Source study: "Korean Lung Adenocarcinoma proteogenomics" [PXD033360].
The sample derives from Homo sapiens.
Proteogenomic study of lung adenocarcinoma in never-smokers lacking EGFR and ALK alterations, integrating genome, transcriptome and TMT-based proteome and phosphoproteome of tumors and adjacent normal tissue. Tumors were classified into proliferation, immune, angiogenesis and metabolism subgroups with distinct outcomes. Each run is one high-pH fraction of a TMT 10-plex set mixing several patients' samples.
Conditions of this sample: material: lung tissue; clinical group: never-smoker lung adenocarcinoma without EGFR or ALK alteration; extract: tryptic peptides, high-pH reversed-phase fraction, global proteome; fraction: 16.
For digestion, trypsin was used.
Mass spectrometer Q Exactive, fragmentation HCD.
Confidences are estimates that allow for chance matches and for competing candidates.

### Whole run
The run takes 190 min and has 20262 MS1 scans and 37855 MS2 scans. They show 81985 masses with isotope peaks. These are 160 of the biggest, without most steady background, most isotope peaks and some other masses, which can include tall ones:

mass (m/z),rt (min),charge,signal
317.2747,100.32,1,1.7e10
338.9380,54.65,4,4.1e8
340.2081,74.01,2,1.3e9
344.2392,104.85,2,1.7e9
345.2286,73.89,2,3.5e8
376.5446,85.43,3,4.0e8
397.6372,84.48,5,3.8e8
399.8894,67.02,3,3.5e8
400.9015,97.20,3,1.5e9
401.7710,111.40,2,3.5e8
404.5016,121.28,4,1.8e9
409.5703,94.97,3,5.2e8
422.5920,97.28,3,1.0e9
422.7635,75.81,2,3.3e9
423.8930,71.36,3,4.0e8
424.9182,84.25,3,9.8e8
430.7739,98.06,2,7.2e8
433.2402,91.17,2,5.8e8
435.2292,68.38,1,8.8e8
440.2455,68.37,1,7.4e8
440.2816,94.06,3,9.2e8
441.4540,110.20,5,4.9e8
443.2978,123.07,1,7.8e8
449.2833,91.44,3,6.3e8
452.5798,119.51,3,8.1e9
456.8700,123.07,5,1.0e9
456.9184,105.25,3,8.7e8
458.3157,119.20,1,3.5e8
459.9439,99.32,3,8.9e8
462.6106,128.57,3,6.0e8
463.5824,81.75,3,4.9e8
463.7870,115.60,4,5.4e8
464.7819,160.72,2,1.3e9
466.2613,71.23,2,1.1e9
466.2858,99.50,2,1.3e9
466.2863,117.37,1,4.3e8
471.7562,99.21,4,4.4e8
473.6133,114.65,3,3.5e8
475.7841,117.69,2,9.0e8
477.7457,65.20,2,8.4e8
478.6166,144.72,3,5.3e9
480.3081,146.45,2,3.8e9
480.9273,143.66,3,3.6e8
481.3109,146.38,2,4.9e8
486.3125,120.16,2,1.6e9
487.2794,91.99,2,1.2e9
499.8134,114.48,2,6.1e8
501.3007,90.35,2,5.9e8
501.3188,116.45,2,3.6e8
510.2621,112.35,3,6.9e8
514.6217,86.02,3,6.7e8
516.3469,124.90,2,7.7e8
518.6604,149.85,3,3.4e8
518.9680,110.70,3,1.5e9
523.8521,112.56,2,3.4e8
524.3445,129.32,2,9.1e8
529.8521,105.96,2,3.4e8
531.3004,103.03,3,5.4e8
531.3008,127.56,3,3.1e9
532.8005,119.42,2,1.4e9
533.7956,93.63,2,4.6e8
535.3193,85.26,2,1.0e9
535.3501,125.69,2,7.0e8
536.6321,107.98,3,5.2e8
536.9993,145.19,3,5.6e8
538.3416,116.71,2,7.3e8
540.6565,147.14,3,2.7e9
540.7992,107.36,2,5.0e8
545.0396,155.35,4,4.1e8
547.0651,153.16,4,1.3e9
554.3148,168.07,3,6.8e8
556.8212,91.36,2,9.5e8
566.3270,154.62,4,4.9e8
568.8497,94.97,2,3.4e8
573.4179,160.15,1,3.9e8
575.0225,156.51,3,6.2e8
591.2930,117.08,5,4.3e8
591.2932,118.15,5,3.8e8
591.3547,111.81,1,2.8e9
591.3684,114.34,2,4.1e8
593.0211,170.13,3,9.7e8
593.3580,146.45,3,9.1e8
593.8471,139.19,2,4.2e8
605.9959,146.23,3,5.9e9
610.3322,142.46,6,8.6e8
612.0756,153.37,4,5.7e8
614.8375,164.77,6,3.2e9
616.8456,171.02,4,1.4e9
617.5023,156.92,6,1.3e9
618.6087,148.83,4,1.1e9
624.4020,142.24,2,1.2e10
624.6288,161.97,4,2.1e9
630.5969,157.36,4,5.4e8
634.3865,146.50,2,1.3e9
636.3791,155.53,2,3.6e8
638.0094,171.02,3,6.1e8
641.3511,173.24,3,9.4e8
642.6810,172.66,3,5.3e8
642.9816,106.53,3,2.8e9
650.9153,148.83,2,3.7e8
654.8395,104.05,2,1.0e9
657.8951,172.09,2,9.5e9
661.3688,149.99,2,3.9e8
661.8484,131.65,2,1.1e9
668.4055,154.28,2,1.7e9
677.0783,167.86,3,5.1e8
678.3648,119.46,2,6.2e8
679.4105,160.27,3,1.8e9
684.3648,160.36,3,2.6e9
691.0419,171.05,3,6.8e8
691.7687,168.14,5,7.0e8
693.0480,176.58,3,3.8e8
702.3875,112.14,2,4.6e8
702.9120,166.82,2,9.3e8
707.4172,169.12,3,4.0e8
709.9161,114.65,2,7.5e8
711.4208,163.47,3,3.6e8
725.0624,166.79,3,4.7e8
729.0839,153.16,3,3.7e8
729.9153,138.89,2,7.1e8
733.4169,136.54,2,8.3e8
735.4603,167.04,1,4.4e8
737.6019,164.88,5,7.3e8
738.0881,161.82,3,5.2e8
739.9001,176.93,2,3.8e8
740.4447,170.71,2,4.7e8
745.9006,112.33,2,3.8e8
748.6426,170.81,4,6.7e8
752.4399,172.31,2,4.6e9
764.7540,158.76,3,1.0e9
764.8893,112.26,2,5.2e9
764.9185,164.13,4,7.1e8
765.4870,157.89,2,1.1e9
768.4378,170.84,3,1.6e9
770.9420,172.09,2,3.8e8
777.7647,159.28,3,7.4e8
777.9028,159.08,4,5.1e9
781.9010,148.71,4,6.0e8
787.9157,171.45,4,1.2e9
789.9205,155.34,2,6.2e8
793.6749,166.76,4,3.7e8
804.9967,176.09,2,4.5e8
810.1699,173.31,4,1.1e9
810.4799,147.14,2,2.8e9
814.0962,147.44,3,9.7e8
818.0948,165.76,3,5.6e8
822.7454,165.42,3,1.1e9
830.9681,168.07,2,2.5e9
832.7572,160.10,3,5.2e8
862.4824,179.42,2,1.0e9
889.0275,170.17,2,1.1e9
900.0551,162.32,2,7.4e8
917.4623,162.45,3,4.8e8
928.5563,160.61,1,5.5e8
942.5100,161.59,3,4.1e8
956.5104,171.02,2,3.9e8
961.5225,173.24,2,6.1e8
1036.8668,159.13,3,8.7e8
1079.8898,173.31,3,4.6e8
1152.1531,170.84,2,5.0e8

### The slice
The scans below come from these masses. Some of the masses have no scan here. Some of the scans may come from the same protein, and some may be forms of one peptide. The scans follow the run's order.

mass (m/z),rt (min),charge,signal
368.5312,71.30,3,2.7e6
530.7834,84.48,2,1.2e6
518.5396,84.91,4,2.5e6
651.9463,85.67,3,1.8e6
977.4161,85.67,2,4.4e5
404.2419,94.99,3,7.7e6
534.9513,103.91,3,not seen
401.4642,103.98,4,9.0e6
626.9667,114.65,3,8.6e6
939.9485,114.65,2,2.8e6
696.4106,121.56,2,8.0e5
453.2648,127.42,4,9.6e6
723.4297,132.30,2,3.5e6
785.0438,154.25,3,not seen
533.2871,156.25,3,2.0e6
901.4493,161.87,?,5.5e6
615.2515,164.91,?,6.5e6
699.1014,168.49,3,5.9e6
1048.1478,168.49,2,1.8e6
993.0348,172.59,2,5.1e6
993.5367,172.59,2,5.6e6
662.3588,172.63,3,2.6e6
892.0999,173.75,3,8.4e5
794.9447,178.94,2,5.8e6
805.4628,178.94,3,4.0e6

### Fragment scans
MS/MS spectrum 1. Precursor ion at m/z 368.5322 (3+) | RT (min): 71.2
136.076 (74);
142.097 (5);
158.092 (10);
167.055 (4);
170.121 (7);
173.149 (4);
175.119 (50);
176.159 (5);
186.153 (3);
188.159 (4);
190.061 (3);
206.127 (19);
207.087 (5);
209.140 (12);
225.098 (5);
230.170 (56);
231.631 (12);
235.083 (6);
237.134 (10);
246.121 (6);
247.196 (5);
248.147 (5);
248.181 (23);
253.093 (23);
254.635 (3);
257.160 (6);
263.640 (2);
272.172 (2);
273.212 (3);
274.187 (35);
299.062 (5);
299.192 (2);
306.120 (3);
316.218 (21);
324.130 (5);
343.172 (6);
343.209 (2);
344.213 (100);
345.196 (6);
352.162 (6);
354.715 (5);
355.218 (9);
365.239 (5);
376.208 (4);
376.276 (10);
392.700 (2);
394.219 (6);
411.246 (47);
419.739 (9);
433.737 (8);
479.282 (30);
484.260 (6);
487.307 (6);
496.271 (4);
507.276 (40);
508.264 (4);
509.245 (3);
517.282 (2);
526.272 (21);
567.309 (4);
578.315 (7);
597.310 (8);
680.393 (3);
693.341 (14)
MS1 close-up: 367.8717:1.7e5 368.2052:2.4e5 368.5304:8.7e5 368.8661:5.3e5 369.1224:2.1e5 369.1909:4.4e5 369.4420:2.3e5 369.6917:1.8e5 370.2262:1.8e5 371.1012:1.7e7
Sequence: (tmt)-NYADHVR (prob. 0.99)
Protein: Oxaloacetate tautomerase FAHD1, mitochondrial (FAHD1, Q6P587)
Peak labels: 136.076 (Imm-Y), 158.092 (y1-NH3+), 175.119 (y1+), 206.127 (y3++), 209.140 (int. HV-CO), 225.098 (int. DH-CO), 230.170 (tag ion), 237.134 (int. HV), 253.093 (int. DH), 254.635 (y4-H2O++), 257.160 (y2-NH3+), 263.640 (y4++), 274.187 (y2+), 316.218 (a1+), 324.130 (int. ADH), 344.213 (b1+), 352.162 (int. DHV), 394.219 (y3-NH3+), 411.246 (y3+), 479.282 (a2+), 507.276 (b2+), 508.264 (y4-H2O+), 509.245 (y4-NH3+), 526.272 (y4+), 578.315 (b3+), 597.310 (y5+), 693.341 (b4+)

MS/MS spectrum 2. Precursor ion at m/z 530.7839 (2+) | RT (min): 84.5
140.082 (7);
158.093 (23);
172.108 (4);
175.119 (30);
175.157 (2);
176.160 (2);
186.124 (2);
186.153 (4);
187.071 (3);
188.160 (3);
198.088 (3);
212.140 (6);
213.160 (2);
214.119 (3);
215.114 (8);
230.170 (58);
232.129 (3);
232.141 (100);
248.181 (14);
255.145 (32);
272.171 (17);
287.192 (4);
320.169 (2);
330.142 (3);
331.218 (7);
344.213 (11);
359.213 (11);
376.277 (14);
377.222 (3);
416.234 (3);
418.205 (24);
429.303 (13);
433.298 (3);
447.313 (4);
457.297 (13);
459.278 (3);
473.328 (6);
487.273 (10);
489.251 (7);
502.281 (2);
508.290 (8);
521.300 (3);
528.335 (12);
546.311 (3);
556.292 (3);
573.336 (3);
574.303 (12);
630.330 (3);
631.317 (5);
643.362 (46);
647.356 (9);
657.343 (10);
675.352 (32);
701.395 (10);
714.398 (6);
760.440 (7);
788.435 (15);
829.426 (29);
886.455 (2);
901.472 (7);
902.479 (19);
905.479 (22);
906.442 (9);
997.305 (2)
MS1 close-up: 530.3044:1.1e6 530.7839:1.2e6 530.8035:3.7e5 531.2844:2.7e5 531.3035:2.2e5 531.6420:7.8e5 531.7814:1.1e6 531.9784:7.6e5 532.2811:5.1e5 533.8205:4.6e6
Sequence: (tmt)-GGIADADGR (prob. 0.99)
Protein: Multiple PDZ domain protein (MPDZ, O75970)
Peak labels: 158.093 (y1-NH3+), 175.119 (y1+), 187.071 (int. AD), 215.114 (y2-NH3+), 230.170 (tag ion), 232.141 (y2+), 287.192 (b1+), 330.142 (y3-NH3+), 344.213 (b2+), 418.205 (y4+), 429.303 (a3+), 457.297 (b3+), 528.335 (b4+), 643.362 (b5+), 714.398 (b6+), 829.426 (b7+), 886.455 (b8+)
Probably co-isolated: (tmt)-EQSTLPR, charge 2, m/z 530.30; its peaks: 272.171 (y2+), 487.273 (b2+), 573.336 (y5+), 574.303 (b3+), 675.352 (b4+), 701.395 (y6+), 788.435 (b5+)

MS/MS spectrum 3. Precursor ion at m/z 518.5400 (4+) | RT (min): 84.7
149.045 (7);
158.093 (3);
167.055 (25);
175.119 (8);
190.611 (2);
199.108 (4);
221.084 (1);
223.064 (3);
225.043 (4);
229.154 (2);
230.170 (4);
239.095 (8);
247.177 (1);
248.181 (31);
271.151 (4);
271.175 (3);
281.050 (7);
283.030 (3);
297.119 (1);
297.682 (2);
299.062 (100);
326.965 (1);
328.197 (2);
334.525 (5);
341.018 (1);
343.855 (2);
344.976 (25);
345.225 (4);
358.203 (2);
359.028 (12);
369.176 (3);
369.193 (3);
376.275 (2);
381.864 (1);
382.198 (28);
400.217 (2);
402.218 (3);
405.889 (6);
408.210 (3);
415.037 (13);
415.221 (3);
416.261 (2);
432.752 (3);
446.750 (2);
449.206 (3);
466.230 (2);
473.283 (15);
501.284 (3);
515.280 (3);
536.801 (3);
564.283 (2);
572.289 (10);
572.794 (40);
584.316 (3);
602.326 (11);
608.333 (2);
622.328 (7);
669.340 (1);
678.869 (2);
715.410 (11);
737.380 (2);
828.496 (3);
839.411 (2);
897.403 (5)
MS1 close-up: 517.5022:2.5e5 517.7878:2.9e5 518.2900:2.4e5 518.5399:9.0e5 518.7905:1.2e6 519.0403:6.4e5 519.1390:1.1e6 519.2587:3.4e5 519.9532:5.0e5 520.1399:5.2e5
Sequence: (tmt)-GGRHPSAHDVILEGAGLR (prob. 0.99)
Protein: Laminin subunit gamma-2 (LAMC2, Q13753)
Peak labels: 158.093 (y1-NH3+), 175.119 (y1+), 230.170 (tag ion), 271.175 (y2-NH3+), 328.197 (y3-NH3+), 343.855 (b8+++), 345.225 (y3+), 382.198 (b9+++), 415.221 (b10+++), 416.261 (y4+), 446.750 (b7++), 473.283 (y5+), 515.280 (b8++), 564.283 (b9-NH3++), 572.794 (b9++), 584.316 (y6-H2O+), 602.326 (y6+), 622.328 (b10++), 678.869 (b11++), 715.410 (y7+), 828.496 (y8+)

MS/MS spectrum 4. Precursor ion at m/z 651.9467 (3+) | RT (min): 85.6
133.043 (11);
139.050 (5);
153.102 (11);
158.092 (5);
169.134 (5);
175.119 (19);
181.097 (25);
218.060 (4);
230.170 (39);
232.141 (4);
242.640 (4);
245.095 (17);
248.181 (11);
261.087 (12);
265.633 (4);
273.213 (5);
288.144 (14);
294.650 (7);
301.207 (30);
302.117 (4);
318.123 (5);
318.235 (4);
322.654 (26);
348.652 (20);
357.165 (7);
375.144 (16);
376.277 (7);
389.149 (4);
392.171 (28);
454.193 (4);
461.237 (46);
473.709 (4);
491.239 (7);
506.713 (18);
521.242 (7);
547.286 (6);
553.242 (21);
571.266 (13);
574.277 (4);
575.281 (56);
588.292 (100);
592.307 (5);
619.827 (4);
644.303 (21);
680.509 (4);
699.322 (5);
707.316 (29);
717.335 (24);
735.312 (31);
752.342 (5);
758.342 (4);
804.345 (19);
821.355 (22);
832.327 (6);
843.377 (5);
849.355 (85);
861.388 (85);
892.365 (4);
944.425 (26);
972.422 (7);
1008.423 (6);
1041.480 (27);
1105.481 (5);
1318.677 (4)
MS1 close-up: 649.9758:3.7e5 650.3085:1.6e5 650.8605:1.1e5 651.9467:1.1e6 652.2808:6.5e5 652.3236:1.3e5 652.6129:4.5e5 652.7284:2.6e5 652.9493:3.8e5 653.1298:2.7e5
Sequence: (tmt)-AC(cam)NC(cam)NPM(ox)GSEPVGC(cam)R (prob. 0.99)
Protein: Laminin subunit gamma-2 (LAMC2, Q13753)
Peak labels: 133.043 (Imm-C(cam)), 158.092 (y1-NH3+), 175.119 (y1+), 218.060 (int. GC(cam)), 230.170 (tag ion), 245.095 (int. PM(ox)), 273.213 (a1+), 294.650 (y5++), 301.207 (b1+), 302.117 (int. PM(ox)G), 318.123 (y2-NH3+), 375.144 (y3-NH3+), 389.149 (int. PM(ox)GS), 392.171 (y3+), 461.237 (b2+), 491.239 (y4+), 521.242 (y10-CH4SO++), 547.286 (a3+), 553.242 (y10++), 571.266 (y5-NH3+), 575.281 (b3+), 588.292 (y5+), 699.322 (y6-H2O+), 707.316 (a4+), 717.335 (y6+), 735.312 (b4+), 821.355 (a5+), 832.327 (b5-NH3+), 843.377 (y8-H2O+), 849.355 (b5+), 861.388 (y8+), 944.425 (y9-CH4SO+), 1008.423 (y9+), 1041.480 (y10-CH4SO+), 1105.481 (y10+)

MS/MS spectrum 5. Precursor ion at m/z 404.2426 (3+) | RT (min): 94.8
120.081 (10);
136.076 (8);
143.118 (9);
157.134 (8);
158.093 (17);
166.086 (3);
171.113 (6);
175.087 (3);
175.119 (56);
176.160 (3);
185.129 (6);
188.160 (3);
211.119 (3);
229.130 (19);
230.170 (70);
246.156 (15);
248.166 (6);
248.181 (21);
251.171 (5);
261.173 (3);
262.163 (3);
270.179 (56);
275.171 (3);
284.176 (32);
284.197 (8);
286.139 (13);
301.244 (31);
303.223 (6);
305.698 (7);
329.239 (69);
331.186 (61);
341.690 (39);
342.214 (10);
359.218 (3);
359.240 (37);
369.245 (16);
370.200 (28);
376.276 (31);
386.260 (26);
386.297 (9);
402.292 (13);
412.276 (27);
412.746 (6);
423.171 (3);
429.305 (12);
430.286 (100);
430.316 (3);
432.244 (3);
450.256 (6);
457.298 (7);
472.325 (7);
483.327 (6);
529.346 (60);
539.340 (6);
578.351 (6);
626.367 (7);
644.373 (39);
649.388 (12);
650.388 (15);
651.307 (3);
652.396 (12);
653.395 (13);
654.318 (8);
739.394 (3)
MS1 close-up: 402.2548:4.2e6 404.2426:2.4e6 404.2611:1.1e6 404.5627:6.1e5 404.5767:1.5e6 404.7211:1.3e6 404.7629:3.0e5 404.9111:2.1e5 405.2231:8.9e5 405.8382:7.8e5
Sequence: (tmt)-VTHDGILAR (prob. 0.99)
Protein: Nesprin-2 (SYNE2, Q8WXH0)
Peak labels: 143.118 (int. GI-CO), 157.134 (int. LA-CO), 158.093 (y1-NH3+), 171.113 (int. GI), 175.119 (y1+), 185.129 (int. LA), 229.130 (y2-NH3+), 230.170 (tag ion), 246.156 (y2+), 275.171 (b3-H2O++), 284.176 (b3++), 284.197 (int. GIL), 286.139 (int. DGI), 301.244 (a1+), 329.239 (b1+), 341.690 (b4++), 342.214 (y3-NH3+), 359.240 (y3+), 370.200 (b5++), 402.292 (a2+), 412.276 (b2-H2O+), 430.286 (b2+), 472.325 (y4+), 529.346 (y5+), 626.367 (y6-H2O+), 644.373 (y6+), 739.394 (b5+)

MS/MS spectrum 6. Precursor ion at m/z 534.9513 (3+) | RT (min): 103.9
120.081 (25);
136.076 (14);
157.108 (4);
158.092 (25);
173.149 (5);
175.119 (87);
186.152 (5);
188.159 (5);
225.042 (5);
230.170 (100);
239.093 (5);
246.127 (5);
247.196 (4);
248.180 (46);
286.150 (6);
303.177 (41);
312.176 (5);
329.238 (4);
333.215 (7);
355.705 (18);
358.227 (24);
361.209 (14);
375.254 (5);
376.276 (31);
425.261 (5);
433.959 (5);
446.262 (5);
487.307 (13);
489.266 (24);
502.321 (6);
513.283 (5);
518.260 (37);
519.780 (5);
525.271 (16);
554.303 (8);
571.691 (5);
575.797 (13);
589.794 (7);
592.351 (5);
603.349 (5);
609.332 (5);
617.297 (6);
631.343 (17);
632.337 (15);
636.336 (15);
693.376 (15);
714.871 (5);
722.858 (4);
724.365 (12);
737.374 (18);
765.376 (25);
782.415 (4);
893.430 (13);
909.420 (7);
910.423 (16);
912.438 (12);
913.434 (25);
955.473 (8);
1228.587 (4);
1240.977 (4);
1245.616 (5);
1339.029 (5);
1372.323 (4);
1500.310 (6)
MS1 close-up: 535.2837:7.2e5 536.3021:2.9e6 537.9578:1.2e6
Sequence: (tmt)-QC(cam)IFDRELHR (prob. 0.99)
Protein: Laminin subunit gamma-2 (LAMC2, Q13753)
Peak labels: 120.081 (Imm-F), 157.108 (y1-H2O+), 158.092 (y1-NH3+), 175.119 (y1+), 230.170 (tag ion), 312.176 (y2+), 355.705 (y5++), 358.227 (b1+), 425.261 (y3+), 518.260 (b2+), 525.271 (b6++), 554.303 (y4+), 589.794 (b7++), 603.349 (a3+), 631.343 (b3+), 693.376 (y5-NH3+), 714.871 (b9++), 893.430 (b5+), 955.473 (y7-NH3+), 1228.587 (y9-NH3+), 1245.616 (y9+)

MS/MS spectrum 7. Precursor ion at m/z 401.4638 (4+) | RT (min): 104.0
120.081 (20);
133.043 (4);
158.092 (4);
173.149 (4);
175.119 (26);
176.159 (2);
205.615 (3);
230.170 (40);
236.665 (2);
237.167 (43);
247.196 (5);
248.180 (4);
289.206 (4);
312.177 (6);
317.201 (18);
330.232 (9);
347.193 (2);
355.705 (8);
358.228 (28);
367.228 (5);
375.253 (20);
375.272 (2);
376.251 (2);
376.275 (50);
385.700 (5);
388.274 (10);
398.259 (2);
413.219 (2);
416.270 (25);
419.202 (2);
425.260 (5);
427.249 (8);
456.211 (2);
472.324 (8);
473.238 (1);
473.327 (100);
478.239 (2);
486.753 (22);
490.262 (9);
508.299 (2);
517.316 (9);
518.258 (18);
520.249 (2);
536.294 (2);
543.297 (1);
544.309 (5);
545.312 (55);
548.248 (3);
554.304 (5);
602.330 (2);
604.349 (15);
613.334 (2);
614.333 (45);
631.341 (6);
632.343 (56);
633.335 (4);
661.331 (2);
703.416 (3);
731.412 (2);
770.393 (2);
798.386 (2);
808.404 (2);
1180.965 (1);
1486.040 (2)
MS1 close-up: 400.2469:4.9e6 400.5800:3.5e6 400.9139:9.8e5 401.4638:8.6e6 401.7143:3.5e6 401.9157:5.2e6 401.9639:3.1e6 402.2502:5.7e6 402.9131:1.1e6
Same neutral mass as scan 6, in a different charge state and at about the same time. The peaks in common include that scan's b1+, b2+, b3+, y1+, y2+, y3+, y4+ and y5++.
Sequence: (tmt)-QC(cam)IFDRELHR (prob. 0.99)
Protein: Laminin subunit gamma-2 (LAMC2, Q13753)
Peak labels: 120.081 (Imm-F), 133.043 (Imm-C(cam)), 158.092 (y1-NH3+), 175.119 (y1+), 230.170 (tag ion), 312.177 (y2+), 330.232 (a1+), 347.193 (y5-NH3++), 355.705 (y5++), 358.228 (b1+), 413.219 (y6++), 419.202 (int. FDR), 425.260 (y3+), 478.239 (y7-NH3++), 486.753 (y7++), 490.262 (a2+), 518.258 (b2+), 536.294 (y4-H2O+), 543.297 (y8++), 548.248 (int. FDRE), 554.304 (y4+), 613.334 (b3-H2O+), 631.341 (b3+), 808.404 (y6-NH3+)

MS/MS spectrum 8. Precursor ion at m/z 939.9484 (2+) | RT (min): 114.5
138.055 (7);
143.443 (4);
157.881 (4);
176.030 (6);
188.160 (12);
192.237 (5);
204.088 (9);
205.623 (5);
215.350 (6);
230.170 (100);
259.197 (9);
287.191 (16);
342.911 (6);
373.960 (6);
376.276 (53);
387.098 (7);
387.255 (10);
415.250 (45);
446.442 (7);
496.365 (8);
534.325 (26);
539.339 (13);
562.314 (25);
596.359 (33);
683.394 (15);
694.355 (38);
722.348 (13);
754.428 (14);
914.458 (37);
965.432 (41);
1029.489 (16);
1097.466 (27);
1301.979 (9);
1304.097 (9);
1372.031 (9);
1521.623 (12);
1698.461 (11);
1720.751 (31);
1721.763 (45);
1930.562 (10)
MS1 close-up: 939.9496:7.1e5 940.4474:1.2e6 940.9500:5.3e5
Sequence: (tmt)-GQFC(cam)QDC(cam)ASGYK(tmt) (prob. 0.99)
Protein: Laminin subunit gamma-2 (LAMC2, Q13753)
Peak labels: 230.170 (tag ion), 259.197 (a1+), 287.191 (b1+), 376.276 (y1+), 387.255 (a2+), 415.250 (b2+), 534.325 (a3+), 539.339 (y2+), 562.314 (b3+), 596.359 (y3+), 683.394 (y4+), 694.355 (a4+), 722.348 (b4+), 754.428 (y5+), 914.458 (y6+), 965.432 (b6+), 1029.489 (y7+)

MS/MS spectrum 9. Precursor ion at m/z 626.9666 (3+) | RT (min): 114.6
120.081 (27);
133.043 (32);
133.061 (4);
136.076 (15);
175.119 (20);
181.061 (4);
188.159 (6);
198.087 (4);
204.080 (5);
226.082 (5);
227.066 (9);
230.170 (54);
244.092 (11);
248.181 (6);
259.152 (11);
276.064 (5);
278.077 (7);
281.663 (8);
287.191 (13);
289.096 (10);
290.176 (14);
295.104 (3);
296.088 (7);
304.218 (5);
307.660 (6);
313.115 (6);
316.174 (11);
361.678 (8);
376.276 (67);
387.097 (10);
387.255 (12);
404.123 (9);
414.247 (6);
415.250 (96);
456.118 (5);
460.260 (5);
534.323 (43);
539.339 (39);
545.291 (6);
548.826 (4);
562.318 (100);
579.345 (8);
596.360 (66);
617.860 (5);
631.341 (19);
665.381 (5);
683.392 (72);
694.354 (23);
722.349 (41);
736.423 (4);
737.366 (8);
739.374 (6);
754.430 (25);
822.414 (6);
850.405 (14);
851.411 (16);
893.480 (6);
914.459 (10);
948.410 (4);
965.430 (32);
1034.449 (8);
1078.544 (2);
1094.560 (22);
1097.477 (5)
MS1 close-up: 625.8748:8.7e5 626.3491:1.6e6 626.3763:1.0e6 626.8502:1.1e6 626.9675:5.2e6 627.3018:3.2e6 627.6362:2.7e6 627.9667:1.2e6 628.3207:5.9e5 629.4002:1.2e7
The same neutral mass as scan 8, in a different charge state and at about the same time. The peaks in common include that scan's b4+, b6+, y1+, y2+, y3+, y4+, y5+ and y6+.
Sequence: (tmt)-GQFC(cam)QDC(cam)ASGYK(tmt) (prob. 0.99)
Protein: Laminin subunit gamma-2 (LAMC2, Q13753)
Peak labels: 120.081 (Imm-F), 133.043 (Imm-C(cam)), 136.076 (Imm-Y), 230.170 (tag ion), 244.092 (int. QD), 276.064 (int. DC(cam)), 287.191 (b1+), 289.096 (int. C(cam)Q), 376.276 (y1+), 387.255 (a2+), 404.123 (int. C(cam)QD), 415.250 (b2+), 534.323 (a3+), 539.339 (y2+), 545.291 (b3-NH3+), 562.318 (b3+), 596.360 (y3+), 665.381 (y4-H2O+), 683.392 (y4+), 694.354 (a4+), 722.349 (b4+), 736.423 (y5-H2O+), 754.430 (y5+), 822.414 (a5+), 850.405 (b5+), 914.459 (y6+), 948.410 (b6-NH3+), 965.430 (b6+)

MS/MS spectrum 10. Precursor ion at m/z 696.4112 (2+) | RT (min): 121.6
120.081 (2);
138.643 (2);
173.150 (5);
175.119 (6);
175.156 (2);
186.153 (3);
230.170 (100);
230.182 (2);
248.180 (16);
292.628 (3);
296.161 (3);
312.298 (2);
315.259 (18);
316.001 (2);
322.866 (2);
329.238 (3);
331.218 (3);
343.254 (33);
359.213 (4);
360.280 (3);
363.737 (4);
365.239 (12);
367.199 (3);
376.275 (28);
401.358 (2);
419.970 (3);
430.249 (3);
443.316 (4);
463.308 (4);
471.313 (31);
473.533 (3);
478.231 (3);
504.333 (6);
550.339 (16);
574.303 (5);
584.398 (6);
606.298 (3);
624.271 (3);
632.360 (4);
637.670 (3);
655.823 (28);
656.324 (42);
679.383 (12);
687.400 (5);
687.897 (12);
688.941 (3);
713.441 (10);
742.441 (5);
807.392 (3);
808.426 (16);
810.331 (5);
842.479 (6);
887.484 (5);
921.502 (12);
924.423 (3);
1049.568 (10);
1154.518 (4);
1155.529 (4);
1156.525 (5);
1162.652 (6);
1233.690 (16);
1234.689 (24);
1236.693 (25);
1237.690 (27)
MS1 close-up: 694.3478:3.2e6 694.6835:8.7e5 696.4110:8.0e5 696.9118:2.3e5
Sequence: (tmt)-LQIEESSK(tmt) (prob. 0.99)
Protein: General transcription factor IIF subunit 2 (GTF2F2, P13984)
Peak labels: 230.170 (tag ion), 315.259 (a1+), 343.254 (b1+), 376.275 (y1+), 443.316 (a2+), 463.308 (y2+), 471.313 (b2+), 550.339 (y3+), 584.398 (b3+), 679.383 (y4+), 687.400 (precursor-H2O++), 687.897 (precursor-NH3++), 713.441 (b4+), 808.426 (y5+), 842.479 (b5+), 921.502 (y6+), 1049.568 (y7+)

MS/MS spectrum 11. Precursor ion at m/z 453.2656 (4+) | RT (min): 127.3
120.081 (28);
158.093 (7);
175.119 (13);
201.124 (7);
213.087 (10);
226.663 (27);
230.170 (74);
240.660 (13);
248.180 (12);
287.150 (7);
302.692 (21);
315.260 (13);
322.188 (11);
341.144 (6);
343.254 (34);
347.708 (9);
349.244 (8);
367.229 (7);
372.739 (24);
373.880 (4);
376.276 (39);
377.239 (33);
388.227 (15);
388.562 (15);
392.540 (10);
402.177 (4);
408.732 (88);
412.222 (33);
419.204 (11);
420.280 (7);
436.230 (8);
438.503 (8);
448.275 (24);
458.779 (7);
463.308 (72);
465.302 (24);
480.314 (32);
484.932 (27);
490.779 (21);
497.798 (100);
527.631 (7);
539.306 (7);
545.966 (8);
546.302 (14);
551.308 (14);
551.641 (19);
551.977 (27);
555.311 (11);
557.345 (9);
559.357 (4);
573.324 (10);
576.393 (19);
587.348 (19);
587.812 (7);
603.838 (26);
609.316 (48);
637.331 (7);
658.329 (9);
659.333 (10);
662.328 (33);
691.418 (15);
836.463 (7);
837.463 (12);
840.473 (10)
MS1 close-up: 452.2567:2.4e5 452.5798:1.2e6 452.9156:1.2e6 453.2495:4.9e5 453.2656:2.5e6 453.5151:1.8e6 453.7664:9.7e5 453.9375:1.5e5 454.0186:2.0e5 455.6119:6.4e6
Sequence: (tmt)-FARPDFRDISK(tmt) (prob. 0.99)
Protein: PRA1 family protein 3 (ARL6IP5, O75915)
Peak labels: 120.081 (Imm-F), 201.124 (int. IS), 213.087 (int. PD), 230.170 (tag ion), 302.692 (b3++), 349.244 (a1+), 373.880 (b7+++), 376.276 (y1+), 377.239 (b1+), 408.732 (b5++), 412.222 (b8+++), 419.204 (int. DFR), 420.280 (a2+), 448.275 (b2+), 463.308 (y2+), 497.798 (y6++), 546.302 (y7-H2O++), 551.308 (b7-H2O++), 555.311 (y7++), 576.393 (y3+), 587.348 (b3-NH3+), 603.838 (y8++), 609.316 (b8-NH3++), 691.418 (y4+)

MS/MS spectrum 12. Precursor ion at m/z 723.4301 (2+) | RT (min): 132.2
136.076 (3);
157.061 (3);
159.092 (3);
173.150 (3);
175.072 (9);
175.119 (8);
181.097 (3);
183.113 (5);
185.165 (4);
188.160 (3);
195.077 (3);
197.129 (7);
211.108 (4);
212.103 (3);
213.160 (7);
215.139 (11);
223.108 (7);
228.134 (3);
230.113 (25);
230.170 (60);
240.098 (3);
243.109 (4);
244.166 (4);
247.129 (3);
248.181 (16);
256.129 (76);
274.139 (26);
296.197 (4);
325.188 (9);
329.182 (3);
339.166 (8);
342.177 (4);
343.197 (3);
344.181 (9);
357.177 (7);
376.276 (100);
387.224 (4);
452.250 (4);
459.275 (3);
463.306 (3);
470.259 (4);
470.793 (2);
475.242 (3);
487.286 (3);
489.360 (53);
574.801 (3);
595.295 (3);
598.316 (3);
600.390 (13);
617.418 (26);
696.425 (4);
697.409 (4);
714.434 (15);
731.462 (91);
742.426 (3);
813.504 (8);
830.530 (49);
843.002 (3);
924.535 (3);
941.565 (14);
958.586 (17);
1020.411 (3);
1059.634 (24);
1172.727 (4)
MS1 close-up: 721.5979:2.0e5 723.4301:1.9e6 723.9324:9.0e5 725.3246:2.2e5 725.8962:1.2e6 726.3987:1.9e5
Sequence: SSVLTQVNQLK(tmt) (prob. 0.99)
Protein: Nesprin-2 (SYNE2, Q8WXH0)
Peak labels: 157.061 (b2-H2O+), 175.072 (b2+), 185.165 (int. VL-CO), 197.129 (int. LT-H2O), 212.103 (int. TQ-H2O), 213.160 (int. VL), 215.139 (int. LT), 228.134 (int. QV), 230.113 (int. TQ), 230.170 (tag ion), 243.109 (int. NQ), 256.129 (b3-H2O+), 274.139 (b3+), 325.188 (int. LTQ-H2O), 329.182 (int. TQV), 342.177 (int. QVN), 343.197 (int. LTQ), 376.276 (y1+), 387.224 (b4+), 470.259 (b5-H2O+), 489.360 (y2+), 598.316 (b6-H2O+), 600.390 (y3-NH3+), 617.418 (y3+), 731.462 (y4+), 813.504 (y5-NH3+), 830.530 (y5+), 941.565 (y6-NH3+), 958.586 (y6+), 1059.634 (y7+), 1172.727 (y8+)

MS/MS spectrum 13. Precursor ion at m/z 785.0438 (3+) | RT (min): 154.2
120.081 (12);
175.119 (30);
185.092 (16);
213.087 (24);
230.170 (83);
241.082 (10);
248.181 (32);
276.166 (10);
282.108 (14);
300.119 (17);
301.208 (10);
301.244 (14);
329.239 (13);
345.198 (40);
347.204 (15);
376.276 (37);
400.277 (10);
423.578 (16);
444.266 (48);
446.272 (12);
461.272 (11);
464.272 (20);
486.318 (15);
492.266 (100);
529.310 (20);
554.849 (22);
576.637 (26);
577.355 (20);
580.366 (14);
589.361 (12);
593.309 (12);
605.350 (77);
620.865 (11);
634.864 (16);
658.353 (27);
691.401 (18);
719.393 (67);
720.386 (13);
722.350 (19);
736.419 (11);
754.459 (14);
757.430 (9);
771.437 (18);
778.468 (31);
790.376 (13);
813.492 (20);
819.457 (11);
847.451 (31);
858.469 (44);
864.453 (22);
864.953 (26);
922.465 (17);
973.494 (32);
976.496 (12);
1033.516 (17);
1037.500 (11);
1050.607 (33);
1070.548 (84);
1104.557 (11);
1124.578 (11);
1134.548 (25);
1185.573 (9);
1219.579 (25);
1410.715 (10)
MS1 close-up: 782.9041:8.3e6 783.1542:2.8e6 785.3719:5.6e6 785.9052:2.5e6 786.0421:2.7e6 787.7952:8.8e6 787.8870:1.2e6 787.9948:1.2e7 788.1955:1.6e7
Sequence: (tmt)-DFLNQEGADPDSIEM(ox)VATR (prob. 0.99)
Protein: Laminin subunit beta-2 (LAMB2, P55268)
Peak labels: 120.081 (Imm-F), 175.119 (y1+), 230.170 (tag ion), 276.166 (y2+), 282.108 (int. PDS-H2O), 300.119 (int. PDS), 345.198 (b1+), 347.204 (y3+), 446.272 (y4+), 464.272 (a2+), 492.266 (b2+), 529.310 (y5-CH4SO+), 577.355 (a3+), 593.309 (y5+), 605.350 (b3+), 658.353 (y6-CH4SO+), 691.401 (a4+), 719.393 (b4+), 722.350 (y6+), 771.437 (y7-CH4SO+), 819.457 (a5+), 847.451 (b5+), 858.469 (y8-CH4SO+), 922.465 (y8+), 973.494 (y9-CH4SO+), 976.496 (b6+), 1033.516 (b7+), 1037.500 (y9+), 1070.548 (y10-CH4SO+), 1104.557 (b8+), 1134.548 (y10+), 1185.573 (y11-CH4SO+), 1219.579 (b9+)

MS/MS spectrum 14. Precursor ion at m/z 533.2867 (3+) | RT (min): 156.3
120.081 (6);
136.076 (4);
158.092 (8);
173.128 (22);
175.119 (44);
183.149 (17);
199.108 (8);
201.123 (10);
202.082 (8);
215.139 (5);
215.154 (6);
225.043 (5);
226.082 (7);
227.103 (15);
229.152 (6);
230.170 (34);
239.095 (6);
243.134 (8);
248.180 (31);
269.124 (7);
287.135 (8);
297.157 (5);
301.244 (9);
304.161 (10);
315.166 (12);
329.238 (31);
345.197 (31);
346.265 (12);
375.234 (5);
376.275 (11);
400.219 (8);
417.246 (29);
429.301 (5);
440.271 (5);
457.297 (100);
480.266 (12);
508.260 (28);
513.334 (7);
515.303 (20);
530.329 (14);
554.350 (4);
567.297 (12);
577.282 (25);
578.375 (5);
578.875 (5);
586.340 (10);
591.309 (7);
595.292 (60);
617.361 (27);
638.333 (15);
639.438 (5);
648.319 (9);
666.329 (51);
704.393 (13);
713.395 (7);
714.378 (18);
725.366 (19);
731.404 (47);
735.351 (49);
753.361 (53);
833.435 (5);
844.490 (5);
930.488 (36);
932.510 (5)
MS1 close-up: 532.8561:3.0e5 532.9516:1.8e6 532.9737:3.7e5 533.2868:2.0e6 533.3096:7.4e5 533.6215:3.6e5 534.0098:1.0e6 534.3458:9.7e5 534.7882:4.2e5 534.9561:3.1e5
Sequence: (tmt)-DYSASINSLLER via the M+1 peak (prob. 0.99)
Protein: Nesprin-2 (SYNE2, Q8WXH0)
Peak labels: 136.076 (Imm-Y), 158.092 (y1-NH3+), 173.128 (int. SI-CO), 175.119 (y1+), 201.123 (int. SI), 202.082 (int. NS), 215.139 (int. LE-CO), 230.170 (tag ion), 243.134 (int. LE), 287.135 (y2-NH3+), 297.157 (int. SIN-H2O), 304.161 (y2+), 315.166 (int. SIN), 345.197 (b1+), 400.219 (y3-NH3+), 417.246 (y3+), 480.266 (a2+), 508.260 (b2+), 530.329 (y4+), 567.297 (a3+), 577.282 (b3-H2O+), 595.292 (b3+), 617.361 (y5+), 638.333 (a4+), 648.319 (b4-H2O+), 666.329 (b4+), 713.395 (y6-H2O+), 714.378 (y6-NH3+), 725.366 (a5+), 731.404 (y6+), 735.351 (b5-H2O+), 753.361 (b5+), 844.490 (y7+)

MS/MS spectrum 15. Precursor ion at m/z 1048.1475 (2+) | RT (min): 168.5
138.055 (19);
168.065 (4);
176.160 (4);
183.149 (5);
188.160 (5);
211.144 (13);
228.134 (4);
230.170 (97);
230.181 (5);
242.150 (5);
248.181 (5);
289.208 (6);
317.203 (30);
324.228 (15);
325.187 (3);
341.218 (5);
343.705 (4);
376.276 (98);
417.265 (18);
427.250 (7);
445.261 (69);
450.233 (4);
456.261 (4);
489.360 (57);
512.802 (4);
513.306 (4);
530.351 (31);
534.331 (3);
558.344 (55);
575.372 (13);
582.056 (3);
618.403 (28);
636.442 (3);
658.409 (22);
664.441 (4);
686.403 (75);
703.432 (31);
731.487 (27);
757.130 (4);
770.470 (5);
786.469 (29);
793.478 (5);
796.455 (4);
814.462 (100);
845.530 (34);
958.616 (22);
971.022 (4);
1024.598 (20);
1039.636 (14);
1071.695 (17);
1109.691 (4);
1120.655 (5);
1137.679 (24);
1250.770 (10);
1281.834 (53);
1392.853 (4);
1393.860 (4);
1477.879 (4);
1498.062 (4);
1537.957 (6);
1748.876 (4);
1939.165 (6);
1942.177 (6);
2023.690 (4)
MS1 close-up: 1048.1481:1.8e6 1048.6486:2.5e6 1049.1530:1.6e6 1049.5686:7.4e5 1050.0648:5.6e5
Sequence: (tmt)-SQLQQPLLINLEIK(tmt) (prob. 0.99)
Protein: Nesprin-2 (SYNE2, Q8WXH0)
Peak labels: 183.149 (int. PL-CO), 211.144 (int. PL), 228.134 (int. IN), 230.170 (tag ion), 242.150 (int. QL), 289.208 (a1+), 317.203 (b1+), 324.228 (int. PLL), 341.218 (int. LIN), 376.276 (y1+), 417.265 (a2+), 427.250 (b2-H2O+), 445.261 (b2+), 489.360 (y2+), 530.351 (a3+), 558.344 (b3+), 618.403 (y3+), 658.409 (a4+), 664.441 (int. PLLINL), 686.403 (b4+), 731.487 (y4+), 786.469 (a5+), 796.455 (b5-H2O+), 814.462 (b5+), 845.530 (y5+), 958.616 (y6+), 1024.598 (b7+), 1039.636 (precursor-NH3++), 1071.695 (y7+), 1109.691 (a8+), 1120.655 (b8-NH3+), 1137.679 (b8+), 1250.770 (b9+), 1281.834 (y9+), 1537.957 (y11+)

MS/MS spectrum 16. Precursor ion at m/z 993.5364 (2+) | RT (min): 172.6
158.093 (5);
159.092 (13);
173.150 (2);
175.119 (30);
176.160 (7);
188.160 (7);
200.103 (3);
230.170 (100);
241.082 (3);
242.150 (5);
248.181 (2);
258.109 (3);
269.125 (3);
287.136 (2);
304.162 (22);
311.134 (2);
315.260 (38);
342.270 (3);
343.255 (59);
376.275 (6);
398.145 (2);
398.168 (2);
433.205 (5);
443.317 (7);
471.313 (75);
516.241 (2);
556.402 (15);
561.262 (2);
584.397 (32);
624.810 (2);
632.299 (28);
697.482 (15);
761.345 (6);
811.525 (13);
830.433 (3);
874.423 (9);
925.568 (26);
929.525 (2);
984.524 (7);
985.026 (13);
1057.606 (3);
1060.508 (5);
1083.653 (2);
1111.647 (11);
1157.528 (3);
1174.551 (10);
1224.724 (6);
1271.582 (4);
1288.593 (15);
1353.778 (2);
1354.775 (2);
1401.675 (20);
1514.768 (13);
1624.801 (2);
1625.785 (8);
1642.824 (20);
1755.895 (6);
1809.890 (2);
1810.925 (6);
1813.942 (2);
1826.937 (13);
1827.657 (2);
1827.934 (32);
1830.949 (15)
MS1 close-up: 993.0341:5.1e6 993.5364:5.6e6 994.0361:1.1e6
Sequence: (tmt)-IQILNNWLEAQEER via the M+1 peak (prob. 0.99)
Protein: Nesprin-2 (SYNE2, Q8WXH0)
Peak labels: 158.093 (y1-NH3+), 159.092 (Imm-W), 175.119 (y1+), 200.103 (int. AQ), 230.170 (tag ion), 242.150 (int. QI), 258.109 (int. QE), 287.136 (y2-NH3+), 304.162 (y2+), 315.260 (a1+), 343.255 (b1+), 433.205 (y3+), 443.317 (a2+), 471.313 (b2+), 556.402 (a3+), 561.262 (y4+), 584.397 (b3+), 632.299 (y5+), 697.482 (b4+), 761.345 (y6+), 811.525 (b5+), 874.423 (y7+), 925.568 (b6+), 984.524 (precursor-NH3++), 985.026 (precursor-NH3++ M+1), 1060.508 (y8+), 1083.653 (a7+), 1111.647 (b7+), 1157.528 (y9-NH3+), 1174.551 (y9+), 1224.724 (b8+), 1288.593 (y10+), 1353.778 (b9+), 1354.775 (b9+ M+1), 1401.675 (y11+), 1514.768 (y12+), 1624.801 (y13-H2O+), 1625.785 (y13-NH3+), 1642.824 (y13+)

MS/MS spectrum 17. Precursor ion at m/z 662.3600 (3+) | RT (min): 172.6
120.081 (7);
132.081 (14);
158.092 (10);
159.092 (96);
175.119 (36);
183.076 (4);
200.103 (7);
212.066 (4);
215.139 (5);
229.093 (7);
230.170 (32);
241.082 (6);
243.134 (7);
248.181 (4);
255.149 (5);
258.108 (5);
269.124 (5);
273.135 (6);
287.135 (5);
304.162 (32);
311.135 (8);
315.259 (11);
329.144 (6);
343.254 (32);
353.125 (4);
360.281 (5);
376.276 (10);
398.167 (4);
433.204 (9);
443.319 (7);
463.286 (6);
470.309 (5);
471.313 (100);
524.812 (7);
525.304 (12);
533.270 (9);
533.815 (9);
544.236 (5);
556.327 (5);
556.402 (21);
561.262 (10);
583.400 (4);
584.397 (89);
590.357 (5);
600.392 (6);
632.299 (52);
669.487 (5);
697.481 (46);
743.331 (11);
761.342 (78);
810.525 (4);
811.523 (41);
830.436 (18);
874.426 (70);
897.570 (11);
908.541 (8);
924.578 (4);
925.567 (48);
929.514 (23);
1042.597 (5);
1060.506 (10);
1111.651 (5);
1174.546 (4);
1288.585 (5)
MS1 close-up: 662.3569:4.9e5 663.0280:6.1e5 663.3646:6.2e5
Sequence: (tmt)-IQILNNWLEAQEER (prob. 0.99)
Protein: Nesprin-2 (SYNE2, Q8WXH0)
Peak labels: 158.092 (y1-NH3+), 159.092 (Imm-W), 175.119 (y1+), 200.103 (int. AQ), 215.139 (int. LE-CO), 229.093 (int. NN), 230.170 (tag ion), 243.134 (int. LE), 258.108 (int. QE), 287.135 (y2-NH3+), 304.162 (y2+), 311.135 (int. EAQ-H2O), 315.259 (a1+), 329.144 (int. EAQ), 343.254 (b1+), 433.204 (y3+), 443.319 (a2+), 471.313 (b2+), 544.236 (y4-NH3+), 556.402 (a3+), 561.262 (y4+), 584.397 (b3+), 632.299 (y5+), 669.487 (a4+), 697.481 (b4+), 743.331 (y6-H2O+), 761.342 (y6+), 811.523 (b5+), 874.426 (y7+), 897.570 (a6+), 908.541 (b6-NH3+), 925.567 (b6+), 1060.506 (y8+), 1111.651 (b7+), 1174.546 (y9+), 1288.585 (y10+)

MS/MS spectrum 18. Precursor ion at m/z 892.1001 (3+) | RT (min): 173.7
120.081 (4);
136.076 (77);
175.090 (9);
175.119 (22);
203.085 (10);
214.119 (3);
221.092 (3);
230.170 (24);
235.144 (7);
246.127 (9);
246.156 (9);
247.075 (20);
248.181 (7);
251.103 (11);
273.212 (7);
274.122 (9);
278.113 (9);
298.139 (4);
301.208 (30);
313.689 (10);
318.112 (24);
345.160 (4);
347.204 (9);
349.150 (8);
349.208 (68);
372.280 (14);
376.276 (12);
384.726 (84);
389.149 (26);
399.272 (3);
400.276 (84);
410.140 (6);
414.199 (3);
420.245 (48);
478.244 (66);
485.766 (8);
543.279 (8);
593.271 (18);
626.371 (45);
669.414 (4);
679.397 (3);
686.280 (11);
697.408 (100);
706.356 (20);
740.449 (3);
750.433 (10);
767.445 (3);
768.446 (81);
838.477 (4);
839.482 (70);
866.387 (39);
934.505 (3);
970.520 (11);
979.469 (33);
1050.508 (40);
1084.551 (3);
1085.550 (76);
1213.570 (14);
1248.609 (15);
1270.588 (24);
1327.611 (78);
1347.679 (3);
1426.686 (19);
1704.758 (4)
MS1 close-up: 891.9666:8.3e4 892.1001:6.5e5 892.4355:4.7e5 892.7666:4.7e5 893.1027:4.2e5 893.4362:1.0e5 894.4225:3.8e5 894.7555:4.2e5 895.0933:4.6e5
Sequence: (tmt)-AVPEAAAMDYVGGYALC(cam)LDMTAR (prob. 0.99)
Protein: Oxaloacetate tautomerase FAHD1, mitochondrial (FAHD1, Q6P587)
Peak labels: 136.076 (Imm-Y), 175.090 (int. AM-CO), 175.119 (y1+), 203.085 (int. AM), 214.119 (int. AAA), 221.092 (int. GY), 230.170 (tag ion), 246.127 (int. LC(cam)-CO), 246.156 (y2+), 247.075 (int. MD), 273.212 (a1+), 274.122 (int. LC(cam)), 278.113 (int. GGY), 298.139 (int. PEA), 301.208 (b1+), 318.112 (int. AMD), 345.160 (int. ALC(cam)), 347.204 (y3+), 349.150 (int. GGYA), 372.280 (a2+), 389.149 (int. C(cam)LD), 400.276 (b2+), 410.140 (int. MDY), 478.244 (y4+), 593.271 (y5+), 626.371 (b4+), 669.414 (a5+), 679.397 (b5-H2O+), 697.408 (b5+), 706.356 (y6+), 740.449 (a6+), 750.433 (b6-H2O+), 768.446 (b6+), 839.482 (b7+), 866.387 (y7+), 970.520 (b8+), 979.469 (y8+), 1050.508 (y9+), 1085.550 (b9+), 1213.570 (y10+), 1248.609 (b10+), 1270.588 (y11+), 1327.611 (y12+), 1347.679 (b11+), 1426.686 (y13+), 1704.758 (y15+)

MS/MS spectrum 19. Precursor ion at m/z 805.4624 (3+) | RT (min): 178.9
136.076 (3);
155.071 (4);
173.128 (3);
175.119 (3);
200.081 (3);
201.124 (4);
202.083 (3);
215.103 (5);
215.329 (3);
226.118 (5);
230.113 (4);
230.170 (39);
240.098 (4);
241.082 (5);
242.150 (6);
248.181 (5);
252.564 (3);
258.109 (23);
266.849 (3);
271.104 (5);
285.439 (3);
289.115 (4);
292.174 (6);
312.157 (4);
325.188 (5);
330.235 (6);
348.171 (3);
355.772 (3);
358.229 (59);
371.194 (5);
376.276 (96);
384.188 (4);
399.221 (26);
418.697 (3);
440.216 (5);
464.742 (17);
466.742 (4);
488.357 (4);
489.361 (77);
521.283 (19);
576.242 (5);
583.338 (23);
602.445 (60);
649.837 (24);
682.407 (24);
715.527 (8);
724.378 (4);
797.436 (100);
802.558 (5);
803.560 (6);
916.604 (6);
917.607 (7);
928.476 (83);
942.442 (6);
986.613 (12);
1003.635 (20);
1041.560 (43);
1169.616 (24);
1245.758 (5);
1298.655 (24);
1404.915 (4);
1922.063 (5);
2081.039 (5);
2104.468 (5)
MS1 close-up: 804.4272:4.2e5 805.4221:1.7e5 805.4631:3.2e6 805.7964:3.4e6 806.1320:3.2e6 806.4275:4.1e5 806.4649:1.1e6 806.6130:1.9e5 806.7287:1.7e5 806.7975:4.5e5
Sequence: (tmt)-QPQVDMLQEISNSLLIK(tmt) (prob. 0.99)
Protein: Nesprin-2 (SYNE2, Q8WXH0)
Peak labels: 173.128 (int. IS-CO), 201.124 (int. IS), 202.083 (int. SN), 215.103 (int. VD), 226.118 (int. PQ), 230.113 (int. QE-CO), 230.170 (tag ion), 240.098 (int. QE-H2O), 242.150 (int. LQ), 258.109 (int. QE), 271.104 (int. SNS-H2O), 289.115 (int. SNS), 325.188 (int. PQV), 330.235 (a1+), 358.229 (b1+), 371.194 (int. LQE), 376.276 (y1+), 440.216 (int. PQVD), 489.361 (y2+), 583.338 (b3+), 602.445 (y3+), 682.407 (b4+), 715.527 (y4+), 797.436 (b5+), 802.558 (y5+), 916.604 (y6+), 928.476 (b6+), 986.613 (y7-NH3+), 1003.635 (y7+), 1041.560 (b7+), 1169.616 (b8+), 1245.758 (y9+), 1298.655 (b9+)

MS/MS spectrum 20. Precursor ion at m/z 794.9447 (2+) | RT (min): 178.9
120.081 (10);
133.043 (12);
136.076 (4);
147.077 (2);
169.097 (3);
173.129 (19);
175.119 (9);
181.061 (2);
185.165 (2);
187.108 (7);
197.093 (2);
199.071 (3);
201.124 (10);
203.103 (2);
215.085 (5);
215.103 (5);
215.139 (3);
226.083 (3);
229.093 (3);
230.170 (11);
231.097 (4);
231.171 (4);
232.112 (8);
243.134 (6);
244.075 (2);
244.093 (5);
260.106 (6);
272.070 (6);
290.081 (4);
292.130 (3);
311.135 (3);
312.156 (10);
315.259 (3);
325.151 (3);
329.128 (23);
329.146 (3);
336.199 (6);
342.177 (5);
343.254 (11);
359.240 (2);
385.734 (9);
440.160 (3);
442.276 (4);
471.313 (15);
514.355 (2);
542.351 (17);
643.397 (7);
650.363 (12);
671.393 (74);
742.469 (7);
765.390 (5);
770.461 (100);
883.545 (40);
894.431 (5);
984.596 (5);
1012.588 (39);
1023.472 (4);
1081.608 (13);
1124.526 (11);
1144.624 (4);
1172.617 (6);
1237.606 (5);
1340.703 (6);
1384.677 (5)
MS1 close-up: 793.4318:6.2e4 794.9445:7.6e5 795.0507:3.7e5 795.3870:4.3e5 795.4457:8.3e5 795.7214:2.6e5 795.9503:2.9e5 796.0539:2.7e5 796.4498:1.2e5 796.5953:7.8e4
Sequence: (tmt)-LQAEVLEC(cam)VSLV (prob. 0.99)
Protein: Adenine phosphoribosyltransferase (APRT, P07741)
Peak labels: 133.043 (Imm-C(cam)), 169.097 (int. VS-H2O), 173.129 (int. SL-CO), 187.108 (int. VS), 201.124 (int. SL), 215.139 (int. LE-CO), 230.170 (tag ion), 231.171 (y2+), 232.112 (int. C(cam)V-CO), 243.134 (int. LE), 260.106 (int. C(cam)V), 272.070 (int. EC(cam)-H2O), 290.081 (int. EC(cam)), 311.135 (int. QAE-H2O), 315.259 (a1+), 329.146 (int. QAE), 343.254 (b1+), 471.313 (b2+), 514.355 (a3+), 542.351 (b3+), 643.397 (a4+), 671.393 (b4+), 742.469 (a5+), 770.461 (b5+), 883.545 (b6+), 984.596 (a7+), 1012.588 (b7+), 1144.624 (a8+), 1172.617 (b8+), 1340.703 (b10-H2O+)

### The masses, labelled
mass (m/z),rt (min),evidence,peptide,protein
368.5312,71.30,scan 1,(tmt)-NYADHVR,FAHD1
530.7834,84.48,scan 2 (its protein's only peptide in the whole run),(tmt)-GGIADADGR,MPDZ (rests on one peptide)
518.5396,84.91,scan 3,(tmt)-GGRHPSAHDVILEGAGLR,LAMC2
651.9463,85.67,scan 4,(tmt)-AC(cam)NC(cam)NPM(ox)GSEPVGC(cam)R,LAMC2
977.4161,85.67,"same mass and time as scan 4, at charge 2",(tmt)-AC(cam)NC(cam)NPM(ox)GSEPVGC(cam)R,LAMC2
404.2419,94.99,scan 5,(tmt)-VTHDGILAR,SYNE2
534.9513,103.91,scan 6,(tmt)-QC(cam)IFDRELHR,LAMC2
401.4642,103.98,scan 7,(tmt)-QC(cam)IFDRELHR,LAMC2
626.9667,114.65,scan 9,(tmt)-GQFC(cam)QDC(cam)ASGYK(tmt),LAMC2
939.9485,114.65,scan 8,(tmt)-GQFC(cam)QDC(cam)ASGYK(tmt),LAMC2
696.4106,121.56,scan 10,(tmt)-LQIEESSK(tmt),GTF2F2
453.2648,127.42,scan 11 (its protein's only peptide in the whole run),(tmt)-FARPDFRDISK(tmt),ARL6IP5 (rests on one peptide)
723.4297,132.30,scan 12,SSVLTQVNQLK(tmt),SYNE2
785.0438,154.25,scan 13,(tmt)-DFLNQEGADPDSIEM(ox)VATR,LAMB2
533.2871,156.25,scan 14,(tmt)-DYSASINSLLER via the M+1 peak,SYNE2
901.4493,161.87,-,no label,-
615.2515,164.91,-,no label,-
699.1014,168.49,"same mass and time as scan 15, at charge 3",(tmt)-SQLQQPLLINLEIK(tmt),SYNE2
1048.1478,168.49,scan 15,(tmt)-SQLQQPLLINLEIK(tmt),SYNE2
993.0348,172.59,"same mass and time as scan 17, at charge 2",(tmt)-IQILNNWLEAQEER,SYNE2
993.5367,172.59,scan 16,(tmt)-IQILNNWLEAQEER via the M+1 peak,SYNE2
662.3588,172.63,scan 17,(tmt)-IQILNNWLEAQEER,SYNE2
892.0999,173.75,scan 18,(tmt)-AVPEAAAMDYVGGYALC(cam)LDMTAR,FAHD1
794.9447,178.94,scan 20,(tmt)-LQAEVLEC(cam)VSLV,APRT
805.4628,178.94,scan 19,(tmt)-QPQVDMLQEISNSLLIK(tmt),SYNE2

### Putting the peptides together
- Scans 1 and 18: 2 peptides of Oxaloacetate tautomerase FAHD1, mitochondrial (FAHD1, Q6P587). These scans cover residues 23-29 and 81-103 of its 221 residues.
- Scans 3, 4, 6, 7, 8 and 9: 4 peptides of Laminin subunit gamma-2 (LAMC2, Q13753). These scans cover residues 36-45, 278-295, 390-401 and 572-586 of its 1193 residues.
- Scans 5, 12, 14, 15, 16, 17 and 19: 6 peptides of Nesprin-2 (SYNE2, Q8WXH0). These scans cover residues 1107-1118, 2770-2778, 3170-3183, 5179-5192, 5259-5269 and 6717-6733 of its 6885 residues.